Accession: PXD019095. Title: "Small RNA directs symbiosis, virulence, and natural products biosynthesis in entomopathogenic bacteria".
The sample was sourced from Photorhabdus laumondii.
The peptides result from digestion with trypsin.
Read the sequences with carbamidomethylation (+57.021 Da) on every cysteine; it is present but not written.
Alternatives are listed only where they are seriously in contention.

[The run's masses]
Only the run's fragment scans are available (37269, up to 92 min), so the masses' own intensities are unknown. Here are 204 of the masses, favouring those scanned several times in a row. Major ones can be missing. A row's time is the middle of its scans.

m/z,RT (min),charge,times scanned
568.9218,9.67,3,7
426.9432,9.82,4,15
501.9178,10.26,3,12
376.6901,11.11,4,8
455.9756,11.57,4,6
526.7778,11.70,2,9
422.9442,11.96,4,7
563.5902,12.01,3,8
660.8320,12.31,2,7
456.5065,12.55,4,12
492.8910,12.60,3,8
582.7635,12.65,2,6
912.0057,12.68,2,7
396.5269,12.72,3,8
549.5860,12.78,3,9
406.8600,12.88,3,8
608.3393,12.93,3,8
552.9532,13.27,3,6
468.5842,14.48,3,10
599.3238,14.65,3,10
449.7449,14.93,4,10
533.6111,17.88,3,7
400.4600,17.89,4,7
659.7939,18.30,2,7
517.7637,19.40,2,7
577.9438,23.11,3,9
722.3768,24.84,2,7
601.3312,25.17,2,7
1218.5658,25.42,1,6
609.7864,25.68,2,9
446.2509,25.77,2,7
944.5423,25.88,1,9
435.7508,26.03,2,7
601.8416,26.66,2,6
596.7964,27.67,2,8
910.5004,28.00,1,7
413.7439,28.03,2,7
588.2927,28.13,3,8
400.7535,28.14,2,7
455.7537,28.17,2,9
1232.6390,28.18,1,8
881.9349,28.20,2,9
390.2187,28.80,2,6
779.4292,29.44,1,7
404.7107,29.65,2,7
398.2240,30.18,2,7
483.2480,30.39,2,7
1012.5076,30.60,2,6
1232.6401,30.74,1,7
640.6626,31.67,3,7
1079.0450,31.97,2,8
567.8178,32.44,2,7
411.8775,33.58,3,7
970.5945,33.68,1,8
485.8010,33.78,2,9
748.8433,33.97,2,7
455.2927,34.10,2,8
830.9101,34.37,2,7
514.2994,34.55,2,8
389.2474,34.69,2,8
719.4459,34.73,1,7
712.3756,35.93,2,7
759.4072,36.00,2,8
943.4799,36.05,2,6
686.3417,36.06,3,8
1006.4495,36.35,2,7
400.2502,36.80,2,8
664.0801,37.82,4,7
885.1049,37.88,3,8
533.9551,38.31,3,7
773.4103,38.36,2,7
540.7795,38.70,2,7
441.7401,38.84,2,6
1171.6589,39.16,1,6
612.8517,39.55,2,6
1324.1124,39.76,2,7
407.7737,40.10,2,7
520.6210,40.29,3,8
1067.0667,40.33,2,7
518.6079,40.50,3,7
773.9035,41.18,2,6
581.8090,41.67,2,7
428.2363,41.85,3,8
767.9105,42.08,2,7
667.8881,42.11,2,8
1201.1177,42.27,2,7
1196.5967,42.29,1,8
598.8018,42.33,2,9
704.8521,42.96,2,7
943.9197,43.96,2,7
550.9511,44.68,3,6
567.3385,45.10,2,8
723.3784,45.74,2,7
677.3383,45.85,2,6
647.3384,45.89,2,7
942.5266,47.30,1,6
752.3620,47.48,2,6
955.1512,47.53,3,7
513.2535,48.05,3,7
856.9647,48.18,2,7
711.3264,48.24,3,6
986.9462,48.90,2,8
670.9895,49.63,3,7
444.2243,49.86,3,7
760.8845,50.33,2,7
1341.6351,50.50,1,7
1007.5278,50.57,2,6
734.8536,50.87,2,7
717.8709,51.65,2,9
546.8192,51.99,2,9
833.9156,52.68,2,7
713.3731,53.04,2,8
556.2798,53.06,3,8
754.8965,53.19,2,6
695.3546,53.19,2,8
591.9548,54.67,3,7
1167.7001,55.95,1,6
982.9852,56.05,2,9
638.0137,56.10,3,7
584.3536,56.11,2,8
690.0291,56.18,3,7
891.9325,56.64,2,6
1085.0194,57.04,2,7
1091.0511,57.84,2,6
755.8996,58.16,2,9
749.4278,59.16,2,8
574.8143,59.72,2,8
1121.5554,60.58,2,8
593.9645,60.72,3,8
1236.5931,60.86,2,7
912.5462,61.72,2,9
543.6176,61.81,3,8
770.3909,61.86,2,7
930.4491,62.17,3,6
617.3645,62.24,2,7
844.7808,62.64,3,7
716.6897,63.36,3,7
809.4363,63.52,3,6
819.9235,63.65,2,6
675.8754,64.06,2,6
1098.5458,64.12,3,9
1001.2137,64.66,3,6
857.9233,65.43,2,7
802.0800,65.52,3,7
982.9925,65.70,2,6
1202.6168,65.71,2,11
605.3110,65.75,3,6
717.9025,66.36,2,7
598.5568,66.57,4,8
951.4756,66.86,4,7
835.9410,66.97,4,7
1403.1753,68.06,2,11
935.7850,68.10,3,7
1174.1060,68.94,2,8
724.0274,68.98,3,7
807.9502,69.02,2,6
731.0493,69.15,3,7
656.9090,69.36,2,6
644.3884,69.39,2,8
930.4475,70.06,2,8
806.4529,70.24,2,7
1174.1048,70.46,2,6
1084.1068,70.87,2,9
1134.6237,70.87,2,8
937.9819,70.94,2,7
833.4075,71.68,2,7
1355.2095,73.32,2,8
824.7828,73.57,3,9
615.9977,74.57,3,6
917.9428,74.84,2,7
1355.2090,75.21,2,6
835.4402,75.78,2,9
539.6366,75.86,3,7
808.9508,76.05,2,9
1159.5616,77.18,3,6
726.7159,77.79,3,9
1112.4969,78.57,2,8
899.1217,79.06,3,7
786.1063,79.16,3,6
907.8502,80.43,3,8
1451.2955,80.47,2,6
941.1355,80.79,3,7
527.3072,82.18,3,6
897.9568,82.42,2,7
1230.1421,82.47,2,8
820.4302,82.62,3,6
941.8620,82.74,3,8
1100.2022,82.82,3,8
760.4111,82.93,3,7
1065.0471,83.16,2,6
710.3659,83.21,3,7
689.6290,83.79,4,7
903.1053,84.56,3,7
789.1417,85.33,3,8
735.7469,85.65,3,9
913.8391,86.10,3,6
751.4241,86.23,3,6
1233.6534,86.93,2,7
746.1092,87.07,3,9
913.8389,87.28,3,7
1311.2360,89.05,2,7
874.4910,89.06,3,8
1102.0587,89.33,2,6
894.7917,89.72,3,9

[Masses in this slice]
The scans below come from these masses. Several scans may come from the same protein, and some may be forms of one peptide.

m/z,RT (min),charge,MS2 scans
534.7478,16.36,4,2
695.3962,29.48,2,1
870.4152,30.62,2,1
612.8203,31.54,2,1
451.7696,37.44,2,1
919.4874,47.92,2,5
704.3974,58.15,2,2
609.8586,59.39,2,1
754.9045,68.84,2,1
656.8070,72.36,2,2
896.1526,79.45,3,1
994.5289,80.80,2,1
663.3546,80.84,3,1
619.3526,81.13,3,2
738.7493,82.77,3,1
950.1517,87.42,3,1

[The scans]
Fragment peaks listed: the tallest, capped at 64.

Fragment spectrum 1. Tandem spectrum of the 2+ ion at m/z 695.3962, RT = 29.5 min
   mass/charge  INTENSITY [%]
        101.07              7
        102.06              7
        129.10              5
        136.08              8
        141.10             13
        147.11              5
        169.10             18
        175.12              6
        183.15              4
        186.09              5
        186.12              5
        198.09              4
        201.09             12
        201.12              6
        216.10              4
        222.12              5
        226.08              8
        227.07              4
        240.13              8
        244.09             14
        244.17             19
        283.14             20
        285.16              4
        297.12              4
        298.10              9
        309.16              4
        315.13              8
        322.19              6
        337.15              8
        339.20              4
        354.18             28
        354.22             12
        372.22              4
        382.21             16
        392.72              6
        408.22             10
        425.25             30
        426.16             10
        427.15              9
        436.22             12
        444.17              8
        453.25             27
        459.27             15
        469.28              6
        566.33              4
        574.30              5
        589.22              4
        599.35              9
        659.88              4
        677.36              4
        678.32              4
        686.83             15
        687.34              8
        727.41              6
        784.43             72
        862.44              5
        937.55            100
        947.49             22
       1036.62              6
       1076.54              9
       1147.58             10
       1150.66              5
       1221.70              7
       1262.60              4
Marked peaks:
147.11 y1 +K
244.17 y2 +P
372.22 y3 +Q
599.35 y6 +GGL
727.41 y7 +Q
937.55 y9 +PI
469.28 y9²⁺
1036.62 y10 +V
1150.66 y11 +N
1221.70 y12 +A
659.88 y13²⁺ +P
169.10 b2 +AP
240.13 b3 +A
354.18 b4 +N
453.25 b5 +V
129.10 y1-H2O
354.22 y3-H2O
222.12 b3-H2O
337.15 b4-NH3
436.22 b5-NH3
141.10 a2
425.25 a5
283.14 int. PAN
285.16 int. ANV
339.20 int. PIQ
382.21 int. PANV
566.33 int. PIQGGL
101.07 imm. Q
Sequences that fit:
1) APANVPIQGGLQPK: 99%
From: Phage tail sheath family protein (GPY51_18095, A0A6L9JN00)
Probable second peptide in the scan: QDAEYPLDANVR (2+, m/z 695.83): y1 175.12, b2 244.09, b3 315.13, b4 444.17, y4 459.27, y5 574.30, y7 784.43, y8 947.49, y9 1076.54, y10 1147.58, y11 1262.60

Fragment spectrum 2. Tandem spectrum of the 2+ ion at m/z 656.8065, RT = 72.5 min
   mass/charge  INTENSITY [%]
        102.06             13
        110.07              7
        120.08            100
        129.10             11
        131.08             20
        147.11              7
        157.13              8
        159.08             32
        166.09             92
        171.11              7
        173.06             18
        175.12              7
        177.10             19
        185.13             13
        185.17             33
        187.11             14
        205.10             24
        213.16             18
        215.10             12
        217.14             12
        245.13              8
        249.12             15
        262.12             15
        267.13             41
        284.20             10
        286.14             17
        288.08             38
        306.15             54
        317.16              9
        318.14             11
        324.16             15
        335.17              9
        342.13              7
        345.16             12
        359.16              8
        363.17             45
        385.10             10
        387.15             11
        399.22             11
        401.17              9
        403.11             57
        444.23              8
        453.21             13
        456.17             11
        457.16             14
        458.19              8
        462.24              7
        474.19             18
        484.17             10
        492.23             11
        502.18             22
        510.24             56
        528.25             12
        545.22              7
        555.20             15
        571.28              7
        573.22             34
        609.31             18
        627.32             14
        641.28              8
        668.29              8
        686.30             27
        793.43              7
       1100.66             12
Marked peaks: none made
Sequences that fit: not identified

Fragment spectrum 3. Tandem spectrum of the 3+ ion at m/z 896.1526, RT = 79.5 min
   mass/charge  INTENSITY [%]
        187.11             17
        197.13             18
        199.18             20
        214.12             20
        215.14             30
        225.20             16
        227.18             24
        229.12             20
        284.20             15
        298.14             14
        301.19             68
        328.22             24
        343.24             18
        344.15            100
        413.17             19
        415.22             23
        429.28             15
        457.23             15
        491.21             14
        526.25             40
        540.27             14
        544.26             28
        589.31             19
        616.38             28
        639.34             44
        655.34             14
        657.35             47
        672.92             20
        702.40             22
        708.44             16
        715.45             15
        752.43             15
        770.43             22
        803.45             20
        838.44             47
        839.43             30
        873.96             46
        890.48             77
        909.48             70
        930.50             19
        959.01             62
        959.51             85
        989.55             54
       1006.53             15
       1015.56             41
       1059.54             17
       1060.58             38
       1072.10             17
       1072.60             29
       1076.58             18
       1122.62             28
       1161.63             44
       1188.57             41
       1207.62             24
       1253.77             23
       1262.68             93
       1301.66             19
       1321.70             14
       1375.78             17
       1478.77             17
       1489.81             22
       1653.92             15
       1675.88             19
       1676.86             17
Marked peaks:
301.19 y3 +PGK
429.28 y4 +K
589.31 y5 +C
702.40 y6 +L
803.45 y7 +T
890.48 y8 +S
989.55 y9 +V
1060.58 y10 +A
1161.63 y11 +T
1262.68 y12 +T
1375.78 y13 +I
1489.81 y14 +N
1675.88 y16 +GE
838.44 y16²⁺
873.96 y17²⁺ +A
909.48 y18²⁺ +A
959.01 y19²⁺ +V
1015.56 y20²⁺ +L
1072.10 y21²⁺ +L
1122.62 y22²⁺ +T
229.12 b2 +LD
344.15 b3 +D
544.26 b5 +VT
657.35 b6 +L
770.43 b7 +L
187.11 y2-NH3
526.25 b5-H2O
639.34 b6-H2O
752.43 b7-H2O
197.13 int. TL-H2O
199.18 int. LL-CO
215.14 int. TL
227.18 int. LL
284.20 int. LVA
328.22 int. TLL
959.51 y19²⁺ M+1
1072.60 y21²⁺ M+1
1676.86 y16 M+1
Sequences that fit:
1) LDDVTLLVAAGENITTAVSTLCKPGK: 99%
From: Phage tail sheath family protein (GPY51_18095, A0A6L9JN00)

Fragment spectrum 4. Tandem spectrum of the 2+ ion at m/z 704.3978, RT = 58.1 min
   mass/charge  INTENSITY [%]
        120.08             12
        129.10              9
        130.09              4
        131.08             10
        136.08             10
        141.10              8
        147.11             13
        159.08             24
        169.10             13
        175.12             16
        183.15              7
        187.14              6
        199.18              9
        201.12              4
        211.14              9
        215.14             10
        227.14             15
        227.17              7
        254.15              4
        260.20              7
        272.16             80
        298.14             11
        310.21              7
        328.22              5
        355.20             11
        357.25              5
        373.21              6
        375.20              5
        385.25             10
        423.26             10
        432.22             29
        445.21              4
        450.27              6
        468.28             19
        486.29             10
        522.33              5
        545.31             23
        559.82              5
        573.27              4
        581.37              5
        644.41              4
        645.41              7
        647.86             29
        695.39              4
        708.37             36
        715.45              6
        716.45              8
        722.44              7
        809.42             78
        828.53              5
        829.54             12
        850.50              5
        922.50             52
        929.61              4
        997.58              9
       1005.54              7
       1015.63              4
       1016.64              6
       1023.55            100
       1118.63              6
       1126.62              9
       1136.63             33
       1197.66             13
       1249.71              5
Marked peaks:
147.11 y1 +K
260.20 y2 +L
423.26 y3 +Y
522.33 y4 +V
722.44 y6 +SI
850.50 y7 +Q
997.58 y8 +F
1126.62 y9 +E
1197.66 y10 +A
647.86 y11²⁺ +P
211.14 b2 +IP
129.10 y1-H2O
130.09 y1-NH3
183.15 a2
695.39 prec-H2O²⁺
120.08 imm. F
136.08 imm. Y
Sequences that fit:
1) IPAEFQSIVYLK: 99%
From: Photorhabdus luminescens subsp. laumondii TTO1 complete genome segment 1/17 (plu0154, Q7N9Z7)

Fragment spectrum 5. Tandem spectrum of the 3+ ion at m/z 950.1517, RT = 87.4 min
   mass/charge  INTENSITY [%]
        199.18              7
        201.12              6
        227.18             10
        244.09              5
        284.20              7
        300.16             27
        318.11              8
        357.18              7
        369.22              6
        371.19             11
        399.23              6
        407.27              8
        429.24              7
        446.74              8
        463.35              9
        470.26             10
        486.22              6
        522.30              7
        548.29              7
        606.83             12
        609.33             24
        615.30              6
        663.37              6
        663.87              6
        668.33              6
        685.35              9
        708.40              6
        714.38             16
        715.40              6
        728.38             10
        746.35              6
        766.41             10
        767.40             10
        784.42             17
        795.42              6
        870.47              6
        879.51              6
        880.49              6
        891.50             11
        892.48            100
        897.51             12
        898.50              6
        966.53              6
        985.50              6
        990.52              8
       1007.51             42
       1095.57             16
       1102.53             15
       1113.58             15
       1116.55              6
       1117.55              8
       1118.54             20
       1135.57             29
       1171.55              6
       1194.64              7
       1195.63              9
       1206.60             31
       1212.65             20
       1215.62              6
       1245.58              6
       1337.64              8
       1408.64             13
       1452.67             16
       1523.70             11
Marked peaks: none made
Sequences that fit: no confident match
Part of the spectrum fits: IADAVNTVLSEVIADMAQDPSVSNFIK (3+, m/z 949.82): b3 300.16, b4 371.19, y3 407.27, b5 470.26, b7 685.35, b8 784.42, y8 891.50, b9 897.51, b11 1113.58, b12 1212.65

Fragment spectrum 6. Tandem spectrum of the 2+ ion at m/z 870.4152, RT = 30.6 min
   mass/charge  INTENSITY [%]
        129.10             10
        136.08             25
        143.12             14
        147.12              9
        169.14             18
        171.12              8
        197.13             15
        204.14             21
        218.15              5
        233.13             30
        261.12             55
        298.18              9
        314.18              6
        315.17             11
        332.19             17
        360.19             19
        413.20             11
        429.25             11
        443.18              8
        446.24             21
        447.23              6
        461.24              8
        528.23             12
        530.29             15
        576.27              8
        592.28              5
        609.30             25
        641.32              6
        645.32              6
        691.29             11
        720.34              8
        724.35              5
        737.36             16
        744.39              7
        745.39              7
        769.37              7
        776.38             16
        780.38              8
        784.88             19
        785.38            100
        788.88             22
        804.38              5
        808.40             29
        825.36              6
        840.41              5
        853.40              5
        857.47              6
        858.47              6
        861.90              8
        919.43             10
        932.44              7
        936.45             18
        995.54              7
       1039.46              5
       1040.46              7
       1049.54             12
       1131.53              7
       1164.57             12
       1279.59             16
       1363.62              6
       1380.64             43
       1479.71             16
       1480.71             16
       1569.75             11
Marked peaks:
147.12 y1 +K
332.19 y3 +QG
446.24 y4 +N
609.30 y5 +Y
737.36 y6 +Q
808.40 y7 +A
936.45 y8 +Q
1049.54 y9 +L
1164.57 y10 +D
1279.59 y11 +D
1380.64 y12 +T
1479.71 y13 +V
788.88 y14²⁺ +P
261.12 b2 +YP
360.19 b3 +V
461.24 b4 +T
576.27 b5 +D
691.29 b6 +D
804.38 b7 +L
932.44 b8 +Q
1131.53 b10 +AQ
129.10 y1-H2O
314.18 y3-H2O
315.17 y3-NH3
592.28 y5-NH3
720.34 y6-NH3
919.43 y8-NH3
1363.62 y12-NH3
780.38 y14-NH3²⁺
233.13 a2
776.38 a7
861.90 prec-NH3²⁺
169.14 int. PV-CO
197.13 int. PV
298.18 int. PVT
413.20 int. PVTD
528.23 int. PVTDD
641.32 int. PVTDDL
136.08 imm. Y
1480.71 y13 M+1
Sequences that fit:
1) YPVTDDLQAQYNQGK: 99%
From: Phage tail sheath family protein (GPY51_18095, A0A6L9JN00)
Probable second peptide in the scan: AVPTEDMHLVDTPNAK (2+, m/z 869.43): b2 171.12, y2 218.15, y4 429.25, y5 530.29, y6 645.32, y7 744.39, y8 857.47

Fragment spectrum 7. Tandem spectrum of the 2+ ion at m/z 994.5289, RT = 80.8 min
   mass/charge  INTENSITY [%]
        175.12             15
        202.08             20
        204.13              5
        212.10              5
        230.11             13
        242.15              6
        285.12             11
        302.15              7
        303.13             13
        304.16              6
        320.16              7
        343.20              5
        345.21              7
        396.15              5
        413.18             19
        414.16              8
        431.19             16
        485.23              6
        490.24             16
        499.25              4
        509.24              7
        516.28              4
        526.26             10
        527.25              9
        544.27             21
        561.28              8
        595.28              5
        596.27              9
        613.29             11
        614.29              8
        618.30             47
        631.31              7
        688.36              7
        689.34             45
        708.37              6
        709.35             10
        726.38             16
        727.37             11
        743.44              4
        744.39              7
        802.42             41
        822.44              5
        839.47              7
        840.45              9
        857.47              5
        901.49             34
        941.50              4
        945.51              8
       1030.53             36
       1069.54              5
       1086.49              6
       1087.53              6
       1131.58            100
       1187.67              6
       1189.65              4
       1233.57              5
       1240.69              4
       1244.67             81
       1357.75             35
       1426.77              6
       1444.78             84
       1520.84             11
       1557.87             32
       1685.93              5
Marked peaks:
175.12 y1 +R
304.16 y2 +E
490.24 y3 +W
561.28 y4 +A
618.30 y5 +G
689.34 y6 +A
802.42 y7 +L
901.49 y8 +V
1030.53 y9 +E
1131.58 y10 +T
1244.67 y11 +L
1357.75 y12 +L
1444.78 y13 +S
1557.87 y14 +L
1685.93 y15 +Q
202.08 b2 +SN
303.13 b3 +T
431.19 b4 +Q
544.27 b5 +L
631.31 b6 +S
744.39 b7 +L
857.47 b8 +L
1426.77 y13-H2O
285.12 b3-H2O
413.18 b4-H2O
414.16 b4-NH3
526.26 b5-H2O
527.25 b5-NH3
613.29 b6-H2O
614.29 b6-NH3
726.38 b7-H2O
727.37 b7-NH3
839.47 b8-H2O
840.45 b8-NH3
516.28 a5
212.10 int. TQ-H2O
230.11 int. TQ
242.15 int. QL
343.20 int. TQL
Sequences that fit:
1) SNTQLSLLTEVLAGAWER: 99%
From: LysR family transcriptional regulator (GPY51_09135, A0A6L9JIG1)

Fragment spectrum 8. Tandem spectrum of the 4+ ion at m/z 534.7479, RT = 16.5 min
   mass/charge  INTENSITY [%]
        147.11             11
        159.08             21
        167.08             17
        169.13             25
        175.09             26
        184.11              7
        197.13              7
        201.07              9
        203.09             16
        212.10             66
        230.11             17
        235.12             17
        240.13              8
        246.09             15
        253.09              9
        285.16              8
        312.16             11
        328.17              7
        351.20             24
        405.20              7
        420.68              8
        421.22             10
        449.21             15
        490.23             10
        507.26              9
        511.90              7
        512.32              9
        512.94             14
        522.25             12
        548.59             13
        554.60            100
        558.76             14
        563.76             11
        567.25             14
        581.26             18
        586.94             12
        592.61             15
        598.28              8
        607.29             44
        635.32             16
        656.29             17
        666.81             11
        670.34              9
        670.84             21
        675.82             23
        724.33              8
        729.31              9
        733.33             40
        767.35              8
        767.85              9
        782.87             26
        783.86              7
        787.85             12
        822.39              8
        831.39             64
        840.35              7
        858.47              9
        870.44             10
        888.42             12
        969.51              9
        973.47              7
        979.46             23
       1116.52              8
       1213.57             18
Marked peaks: none made
Sequences that fit: no peptide assigned

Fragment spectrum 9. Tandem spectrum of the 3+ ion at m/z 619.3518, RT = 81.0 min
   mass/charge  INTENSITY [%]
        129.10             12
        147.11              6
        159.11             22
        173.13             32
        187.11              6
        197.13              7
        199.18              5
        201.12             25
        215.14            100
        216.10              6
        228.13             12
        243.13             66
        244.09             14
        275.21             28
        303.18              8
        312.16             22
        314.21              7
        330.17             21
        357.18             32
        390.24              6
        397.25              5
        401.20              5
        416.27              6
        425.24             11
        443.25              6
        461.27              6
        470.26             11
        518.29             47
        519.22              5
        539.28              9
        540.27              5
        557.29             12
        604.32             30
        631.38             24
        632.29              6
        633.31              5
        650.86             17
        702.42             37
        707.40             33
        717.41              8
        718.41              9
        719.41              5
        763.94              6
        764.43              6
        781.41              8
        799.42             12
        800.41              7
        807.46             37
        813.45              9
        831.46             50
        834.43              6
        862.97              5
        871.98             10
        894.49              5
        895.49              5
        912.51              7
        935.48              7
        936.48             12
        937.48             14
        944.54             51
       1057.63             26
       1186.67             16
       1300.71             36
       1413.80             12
Marked peaks:
147.11 y1 +K
275.21 y2 +K
390.24 y3 +D
461.27 y4 +A
518.29 y5 +G
631.38 y6 +I
702.42 y7 +A
831.46 y8 +E
944.54 y9 +L
1057.63 y10 +L
1186.67 y11 +E
1300.71 y12 +N
650.86 y12²⁺
1413.80 y13 +I
707.40 y13²⁺
763.94 y14²⁺ +I
807.46 y15²⁺ +S
871.98 y16²⁺ +E
243.13 b2 +LE
330.17 b3 +S
443.25 b4 +I
799.42 b7 +INE
912.51 b8 +L
129.10 y1-H2O
187.11 y3-NH3²⁺
813.45 y8-H2O
862.97 y16-H2O²⁺
312.16 b3-H2O
425.24 b4-H2O
781.41 b7-H2O
894.49 b8-H2O
895.49 b8-NH3
215.14 a2
173.13 int. SI-CO
201.12 int. SI
216.10 int. NE-CO
228.13 int. IN
244.09 int. NE
314.21 int. SII
357.18 int. INE
470.26 int. IINE
764.43 y14²⁺ M+1
Sequences that fit:
1) LESIINELLEAIGADKK: 99%
From: Photorhabdus luminescens subsp. laumondii TTO1 complete genome segment 1/17 (plu0154, Q7N9Z7)
Probable second peptide in the scan: SVPGYSNIVSMIGMLAGR (3+, m/z 617.99): y3 303.18, y4 416.27, y6 604.32, y7 717.41, y9 935.48

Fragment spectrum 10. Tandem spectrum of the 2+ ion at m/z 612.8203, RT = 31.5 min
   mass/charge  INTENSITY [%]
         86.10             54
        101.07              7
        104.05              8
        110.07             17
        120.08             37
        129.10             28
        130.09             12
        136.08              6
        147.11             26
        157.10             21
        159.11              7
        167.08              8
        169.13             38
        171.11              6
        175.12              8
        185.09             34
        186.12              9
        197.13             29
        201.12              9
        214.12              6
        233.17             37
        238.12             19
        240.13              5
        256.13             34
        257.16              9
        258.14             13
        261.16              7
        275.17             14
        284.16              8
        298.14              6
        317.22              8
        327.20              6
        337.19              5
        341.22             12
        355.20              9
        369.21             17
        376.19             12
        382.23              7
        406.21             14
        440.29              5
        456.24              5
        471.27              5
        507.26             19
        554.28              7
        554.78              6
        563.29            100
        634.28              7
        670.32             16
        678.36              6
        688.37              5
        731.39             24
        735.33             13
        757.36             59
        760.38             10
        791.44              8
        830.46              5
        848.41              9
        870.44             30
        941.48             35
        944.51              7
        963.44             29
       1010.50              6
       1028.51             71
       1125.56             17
Marked peaks:
147.11 y1 +K
275.17 y2 +Q
406.21 y3 +M
507.26 y4 +T
670.32 y5 +Y
757.36 y6 +S
870.44 y7 +L
941.48 y8 +A
1028.51 y9 +S
1125.56 y10 +P
563.29 y10²⁺
197.13 b2 +VP
284.16 b3 +S
355.20 b4 +A
129.10 y1-H2O
130.09 y1-NH3
257.16 y2-H2O
258.14 y2-NH3
1010.50 y9-H2O
554.28 y10-H2O²⁺
554.78 y10-NH3²⁺
337.19 b4-H2O
169.13 a2
327.20 a4
157.10 int. PS-CO
167.08 int. PS-H2O
185.09 int. PS
201.12 int. LS
238.12 int. PSA-H2O
256.13 int. PSA
369.21 int. PSAL
456.24 int. PSALS
86.10 imm. L/I
101.07 imm. Q
104.05 imm. M
136.08 imm. Y
Sequences that fit:
1) VPSALSYTMQK: 99%
From: LysR family transcriptional regulator (GPY51_09135, A0A6L9JIG1)
Probable second peptide in the scan: FIDLTSNEER (2+, m/z 612.30): y1 175.12, b2 261.16, b3 376.19, y5 634.28, y6 735.33, y7 848.41, y8 963.44

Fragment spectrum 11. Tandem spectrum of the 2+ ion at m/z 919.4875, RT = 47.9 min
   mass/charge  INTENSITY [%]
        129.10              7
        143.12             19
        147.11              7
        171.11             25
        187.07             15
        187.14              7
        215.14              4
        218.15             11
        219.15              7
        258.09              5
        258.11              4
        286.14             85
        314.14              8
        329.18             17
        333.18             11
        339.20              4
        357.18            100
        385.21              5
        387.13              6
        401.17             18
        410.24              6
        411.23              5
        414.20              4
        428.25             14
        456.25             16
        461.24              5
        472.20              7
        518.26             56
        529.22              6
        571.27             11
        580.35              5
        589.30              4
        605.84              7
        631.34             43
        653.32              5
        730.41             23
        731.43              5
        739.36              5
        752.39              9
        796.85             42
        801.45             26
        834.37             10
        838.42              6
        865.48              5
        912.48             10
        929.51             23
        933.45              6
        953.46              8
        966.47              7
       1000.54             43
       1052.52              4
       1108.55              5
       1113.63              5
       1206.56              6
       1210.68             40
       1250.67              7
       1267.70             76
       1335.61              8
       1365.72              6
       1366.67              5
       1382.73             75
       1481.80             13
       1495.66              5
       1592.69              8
Marked peaks: none made
Sequences that fit: no peptide assigned

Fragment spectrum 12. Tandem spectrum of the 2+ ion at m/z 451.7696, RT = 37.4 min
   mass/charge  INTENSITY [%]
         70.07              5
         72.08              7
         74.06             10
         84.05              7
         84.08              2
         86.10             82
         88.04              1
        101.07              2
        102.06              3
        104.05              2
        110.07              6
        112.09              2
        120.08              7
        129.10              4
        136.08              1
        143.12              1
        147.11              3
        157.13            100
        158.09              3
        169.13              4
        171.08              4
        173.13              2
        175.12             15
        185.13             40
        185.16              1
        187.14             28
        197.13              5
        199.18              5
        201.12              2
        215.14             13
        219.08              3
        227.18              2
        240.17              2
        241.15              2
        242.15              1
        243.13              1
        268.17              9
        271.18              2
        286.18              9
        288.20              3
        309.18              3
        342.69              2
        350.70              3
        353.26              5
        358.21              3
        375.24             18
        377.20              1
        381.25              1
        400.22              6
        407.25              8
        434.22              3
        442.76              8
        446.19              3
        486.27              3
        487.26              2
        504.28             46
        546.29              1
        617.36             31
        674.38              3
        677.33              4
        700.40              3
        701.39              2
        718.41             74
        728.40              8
Marked peaks:
175.12 y1 +R
288.20 y2 +L
375.24 y3 +S
504.28 y4 +E
617.36 y5 +L
309.18 y5²⁺
718.41 y6 +T
185.13 b2 +AL
286.18 b3 +T
158.09 y1-NH3
271.18 y2-NH3
358.21 y3-NH3
486.27 y4-H2O
487.26 y4-NH3
700.40 y6-H2O
701.39 y6-NH3
350.70 y6-H2O²⁺
407.25 y7-H2O²⁺
268.17 b3-H2O
381.25 b4-H2O
157.13 a2
442.76 prec-H2O²⁺
173.13 int. SL-CO
187.14 int. LT-CO
197.13 int. LT-H2O
201.12 int. SL
215.14 int. LT
243.13 int. LE
74.06 imm. T
84.05 imm. E-H2O
86.10 imm. L/I
102.06 imm. E
112.09 imm. R-NH3
Sequences that fit:
1) ALTLESLR: 99%
From: LysR family transcriptional regulator (GPY51_09135, A0A6L9JIG1)

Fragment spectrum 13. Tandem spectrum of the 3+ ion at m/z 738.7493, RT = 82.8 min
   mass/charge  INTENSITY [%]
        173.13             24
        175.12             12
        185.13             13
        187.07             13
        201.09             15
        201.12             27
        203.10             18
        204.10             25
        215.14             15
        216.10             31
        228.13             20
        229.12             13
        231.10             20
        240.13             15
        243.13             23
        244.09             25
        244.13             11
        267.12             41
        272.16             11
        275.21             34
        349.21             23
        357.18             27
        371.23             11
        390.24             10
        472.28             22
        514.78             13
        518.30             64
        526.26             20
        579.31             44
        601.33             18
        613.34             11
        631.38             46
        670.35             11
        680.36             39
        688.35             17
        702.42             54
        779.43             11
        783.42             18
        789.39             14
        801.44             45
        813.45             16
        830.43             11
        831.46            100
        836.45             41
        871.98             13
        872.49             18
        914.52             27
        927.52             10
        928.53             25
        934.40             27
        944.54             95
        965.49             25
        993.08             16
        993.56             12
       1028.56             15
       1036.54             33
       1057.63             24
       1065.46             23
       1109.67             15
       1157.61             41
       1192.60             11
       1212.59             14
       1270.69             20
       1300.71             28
Against scan 9, this peptide measures about 358.19 Da heavier. Shared peaks include scan 9's y5, y6, y7, y8, y9, y10, y12 and y16²⁺. Shifted by that mass: scan 9's b2 to 601.33 (b5 here), b3 to 688.35 (b6 here), b4 to 801.44 (b7 here), b7 to 1157.61 (b10 here), b8 to 1270.69 (b11 here).
Marked peaks:
275.21 y2 +KK
390.24 y3 +D
518.30 y5 +GA
631.38 y6 +I
702.42 y7 +A
831.46 y8 +E
944.54 y9 +L
1057.63 y10 +L
1300.71 y12 +NE
871.98 y16²⁺
928.53 y17²⁺ +L
231.10 b2 +TE
472.28 b4 +KL
601.33 b5 +E
688.35 b6 +S
801.44 b7 +I
914.52 b8 +I
1028.56 b9 +N
514.78 b9²⁺
1157.61 b10 +E
579.31 b10²⁺
1270.69 b11 +L
813.45 y8-H2O
927.52 y9-NH3
670.35 b6-H2O
783.42 b7-H2O
203.10 a2
173.13 int. SI-CO
185.13 int. AI
187.07 int. AD
201.09 int. EA
201.12 int. SI
215.14 int. LE-CO
216.10 int. NE-CO
228.13 int. IN
243.13 int. LE
244.09 int. NE
244.13 int. DK
357.18 int. INE
371.23 int. EKL
872.49 y16²⁺ M+1
Sequences that fit:
1) TEKLESIINELLEAIGADKK: 99%
From: Photorhabdus luminescens subsp. laumondii TTO1 complete genome segment 1/17 (plu0154, Q7N9Z7)
Probable second peptide in the scan: TGQWQAFDMIAEGVSMITTK (3+, m/z 738.69): y3 349.21, y6 680.36, y7 779.43, y8 836.45, b8 934.40, y9 965.49, y10 1036.54, b9 1065.46

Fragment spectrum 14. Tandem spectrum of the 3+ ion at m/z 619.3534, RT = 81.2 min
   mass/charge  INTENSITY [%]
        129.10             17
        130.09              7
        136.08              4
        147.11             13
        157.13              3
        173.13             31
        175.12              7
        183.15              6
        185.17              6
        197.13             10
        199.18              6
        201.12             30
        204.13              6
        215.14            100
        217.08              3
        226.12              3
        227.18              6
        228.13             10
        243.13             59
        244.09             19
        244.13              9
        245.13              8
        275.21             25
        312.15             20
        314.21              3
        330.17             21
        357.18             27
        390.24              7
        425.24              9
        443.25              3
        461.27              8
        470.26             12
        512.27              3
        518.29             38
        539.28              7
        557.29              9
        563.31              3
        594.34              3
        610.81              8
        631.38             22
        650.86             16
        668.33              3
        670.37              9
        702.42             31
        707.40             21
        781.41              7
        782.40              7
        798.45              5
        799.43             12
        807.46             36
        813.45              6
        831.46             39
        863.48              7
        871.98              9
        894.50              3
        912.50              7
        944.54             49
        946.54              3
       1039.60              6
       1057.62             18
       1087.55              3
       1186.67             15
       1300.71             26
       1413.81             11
Same precursor as scan 9 and at about the same time. Shared peaks include scan 9's y10, y11, y12, y12²⁺, y13, y13²⁺, y15²⁺ and y16²⁺.
Marked peaks:
147.11 y1 +K
275.21 y2 +K
390.24 y3 +D
461.27 y4 +A
518.29 y5 +G
631.38 y6 +I
702.42 y7 +A
831.46 y8 +E
944.54 y9 +L
1057.62 y10 +L
1186.67 y11 +E
1300.71 y12 +N
650.86 y12²⁺
1413.81 y13 +I
707.40 y13²⁺
807.46 y15²⁺ +SI
871.98 y16²⁺ +E
243.13 b2 +LE
330.17 b3 +S
443.25 b4 +I
799.43 b7 +INE
912.50 b8 +L
129.10 y1-H2O
130.09 y1-NH3
813.45 y8-H2O
798.45 y15-H2O²⁺
312.15 b3-H2O
425.24 b4-H2O
781.41 b7-H2O
782.40 b7-NH3
894.50 b8-H2O
215.14 a2
173.13 int. SI-CO
199.18 int. II-CO
201.12 int. SI
217.08 int. ES
227.18 int. II
228.13 int. IN
244.09 int. NE
244.13 int. DK
314.21 int. SII
357.18 int. INE
470.26 int. IINE
Sequences that fit:
1) LESIINELLEAIGADKK: 99%
From: Photorhabdus luminescens subsp. laumondii TTO1 complete genome segment 1/17 (plu0154, Q7N9Z7)

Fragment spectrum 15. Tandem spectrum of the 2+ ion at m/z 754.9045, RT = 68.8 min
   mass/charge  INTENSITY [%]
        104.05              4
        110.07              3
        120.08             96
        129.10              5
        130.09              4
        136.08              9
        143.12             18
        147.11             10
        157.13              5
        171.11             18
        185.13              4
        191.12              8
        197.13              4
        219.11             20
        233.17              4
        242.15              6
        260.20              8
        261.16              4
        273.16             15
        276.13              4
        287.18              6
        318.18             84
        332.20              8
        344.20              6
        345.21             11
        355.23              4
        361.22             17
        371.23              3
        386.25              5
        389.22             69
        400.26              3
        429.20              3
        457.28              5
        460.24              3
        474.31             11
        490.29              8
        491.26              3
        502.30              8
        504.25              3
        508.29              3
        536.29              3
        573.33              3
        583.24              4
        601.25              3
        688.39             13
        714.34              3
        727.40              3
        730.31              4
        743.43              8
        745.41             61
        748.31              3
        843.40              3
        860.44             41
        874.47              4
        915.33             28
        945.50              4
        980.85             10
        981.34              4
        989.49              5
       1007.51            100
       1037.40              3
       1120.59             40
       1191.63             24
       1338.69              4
Marked peaks:
147.11 y1 +K
260.20 y2 +L
490.29 y4 +TE
688.39 y6 +PT
745.41 y7 +G
860.44 y8 +D
1007.51 y9 +F
1191.63 y11 +AI
1338.69 y12 +F
171.11 b2 +GL
318.18 b3 +F
389.22 b4 +A
502.30 b5 +I
129.10 y1-H2O
130.09 y1-NH3
371.23 y3-H2O
573.33 y5-H2O
727.40 y7-H2O
989.49 y9-H2O
143.12 a2
361.22 a4
474.31 a5
157.13 int. AI-CO
185.13 int. AI
191.12 int. FA-CO
219.11 int. FA
233.17 int. LF-CO
261.16 int. LF
332.20 int. LFA
429.20 int. PTTE
120.08 imm. F
Sequences that fit:
1) GLFAIFDGPTTELK: 99%
From: Phage tail sheath family protein (GPY51_18095, A0A6L9JN00)

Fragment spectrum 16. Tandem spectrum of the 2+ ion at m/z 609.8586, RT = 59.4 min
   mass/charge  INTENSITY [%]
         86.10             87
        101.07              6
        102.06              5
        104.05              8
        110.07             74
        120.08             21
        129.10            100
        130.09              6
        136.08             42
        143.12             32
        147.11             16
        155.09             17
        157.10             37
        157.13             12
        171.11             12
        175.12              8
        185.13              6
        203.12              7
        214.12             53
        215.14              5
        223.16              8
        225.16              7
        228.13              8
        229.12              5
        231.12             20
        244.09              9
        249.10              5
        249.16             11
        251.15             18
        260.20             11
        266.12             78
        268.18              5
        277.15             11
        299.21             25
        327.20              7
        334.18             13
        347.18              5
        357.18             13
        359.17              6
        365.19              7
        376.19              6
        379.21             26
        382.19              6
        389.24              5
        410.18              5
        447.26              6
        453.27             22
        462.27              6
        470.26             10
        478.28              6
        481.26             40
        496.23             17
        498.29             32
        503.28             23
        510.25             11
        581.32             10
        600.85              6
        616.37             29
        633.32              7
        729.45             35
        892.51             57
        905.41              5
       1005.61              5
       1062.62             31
Marked peaks:
147.11 y1 +K
260.20 y2 +I
389.24 y3 +E
503.28 y4 +N
616.37 y5 +I
729.45 y6 +L
892.51 y7 +Y
1005.61 y8 +L
1062.62 y9 +G
157.10 b2 +GV
214.12 b3 +G
327.20 b4 +L
130.09 y1-NH3
129.10 a2
299.21 a4
600.85 prec-H2O²⁺
143.12 int. GL-CO
171.11 int. GL
228.13 int. IN
244.09 int. NE
249.16 int. LY-CO
277.15 int. LY
334.18 int. GLY
357.18 int. INE
447.26 int. GLYL
470.26 int. LINE
86.10 imm. L/I
102.06 imm. E
136.08 imm. Y
Sequences that fit:
1) GVGLYLINEIK: 99%
From: PanD regulatory factor (panM, A0A6L9JVS7)

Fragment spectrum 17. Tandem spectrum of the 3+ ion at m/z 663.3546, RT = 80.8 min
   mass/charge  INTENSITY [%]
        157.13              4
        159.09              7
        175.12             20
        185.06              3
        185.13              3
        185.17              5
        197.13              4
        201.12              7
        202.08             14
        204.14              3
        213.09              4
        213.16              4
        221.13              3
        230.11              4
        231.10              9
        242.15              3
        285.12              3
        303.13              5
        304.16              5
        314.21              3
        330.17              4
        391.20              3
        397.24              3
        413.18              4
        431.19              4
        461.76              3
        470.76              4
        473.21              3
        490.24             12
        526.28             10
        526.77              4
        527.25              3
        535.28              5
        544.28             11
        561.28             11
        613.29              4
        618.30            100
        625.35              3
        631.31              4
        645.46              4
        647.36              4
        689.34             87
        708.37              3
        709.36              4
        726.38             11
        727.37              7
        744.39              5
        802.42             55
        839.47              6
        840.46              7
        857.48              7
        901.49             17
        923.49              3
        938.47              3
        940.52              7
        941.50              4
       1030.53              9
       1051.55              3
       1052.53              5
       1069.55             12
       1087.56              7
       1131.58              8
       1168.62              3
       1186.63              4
The same neutral mass as scan 7, in a different charge state and at about the same time. Shared peaks include that scan's y3, y4, y5, y6, y7, y8, y9 and y10.
Marked peaks:
175.12 y1 +R
304.16 y2 +E
490.24 y3 +W
561.28 y4 +A
618.30 y5 +G
689.34 y6 +A
802.42 y7 +L
901.49 y8 +V
1030.53 y9 +E
1131.58 y10 +T
202.08 b2 +SN
303.13 b3 +T
431.19 b4 +Q
544.28 b5 +L
631.31 b6 +S
744.39 b7 +L
857.48 b8 +L
1087.56 b10 +TE
1186.63 b11 +V
473.21 y3-NH3
185.06 b2-NH3
285.12 b3-H2O
413.18 b4-H2O
527.25 b5-NH3
613.29 b6-H2O
726.38 b7-H2O
839.47 b8-H2O
840.46 b8-NH3
940.52 b9-H2O
941.50 b9-NH3
1069.55 b10-H2O
1168.62 b11-H2O
157.13 int. LA-CO
185.13 int. LA
185.17 int. VL-CO
201.12 int. LS
213.09 int. TE-H2O
213.16 int. VL
230.11 int. TQ
231.10 int. TE
242.15 int. QL
314.21 int. LSL
330.17 int. TEV
159.09 imm. W
727.37 b7-H2O M+1
Sequences that fit:
1) SNTQLSLLTEVLAGAWER: 99%
From: LysR family transcriptional regulator (GPY51_09135, A0A6L9JIG1)

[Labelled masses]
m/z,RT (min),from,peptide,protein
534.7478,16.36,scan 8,not assigned,-
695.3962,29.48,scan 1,APANVPIQGGLQPK,Phage tail sheath family protein (A0A6L9JN00)
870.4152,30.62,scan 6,YPVTDDLQAQYNQGK,Phage tail sheath family protein (A0A6L9JN00)
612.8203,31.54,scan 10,VPSALSYTMQK,LysR family transcriptional regulator (A0A6L9JIG1)
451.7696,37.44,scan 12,ALTLESLR,LysR family transcriptional regulator (A0A6L9JIG1)
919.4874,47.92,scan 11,not assigned,-
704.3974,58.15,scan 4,IPAEFQSIVYLK,Photorhabdus luminescens subsp. laumondii TTO1 complete genome segment 1/17 (Q7N9Z7)
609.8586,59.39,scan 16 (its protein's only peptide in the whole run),GVGLYLINEIK,panM (rests on one peptide)
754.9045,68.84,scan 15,GLFAIFDGPTTELK,Phage tail sheath family protein (A0A6L9JN00)
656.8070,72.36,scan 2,not assigned,-
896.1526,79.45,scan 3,LDDVTLLVAAGENITTAVSTLCKPGK,Phage tail sheath family protein (A0A6L9JN00)
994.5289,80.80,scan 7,SNTQLSLLTEVLAGAWER,LysR family transcriptional regulator (A0A6L9JIG1)
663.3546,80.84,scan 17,SNTQLSLLTEVLAGAWER,LysR family transcriptional regulator (A0A6L9JIG1)
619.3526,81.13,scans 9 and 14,LESIINELLEAIGADKK,Photorhabdus luminescens subsp. laumondii TTO1 complete genome segment 1/17 (Q7N9Z7)
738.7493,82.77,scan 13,TEKLESIINELLEAIGADKK,Photorhabdus luminescens subsp. laumondii TTO1 complete genome segment 1/17 (Q7N9Z7)
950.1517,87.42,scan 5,not assigned,-

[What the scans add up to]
- Scans 1, 3, 6 and 15: 4 peptides of Phage tail sheath family protein (GPY51_18095, A0A6L9JN00). These scans cover residues 99-138 and 192-220 of its 354 residues.
- Scans 4, 9, 13 and 14: 3 peptides of Photorhabdus luminescens subsp. laumondii TTO1 complete genome segment 1/17 (plu0154, Q7N9Z7). These scans cover residues 97-116 and 125-136 of its 141 residues.
- Scans 7, 10, 12 and 17: 3 peptides of LysR family transcriptional regulator (GPY51_09135, A0A6L9JIG1). These scans cover residues 6-13, 34-44 and 123-140 of its 298 residues.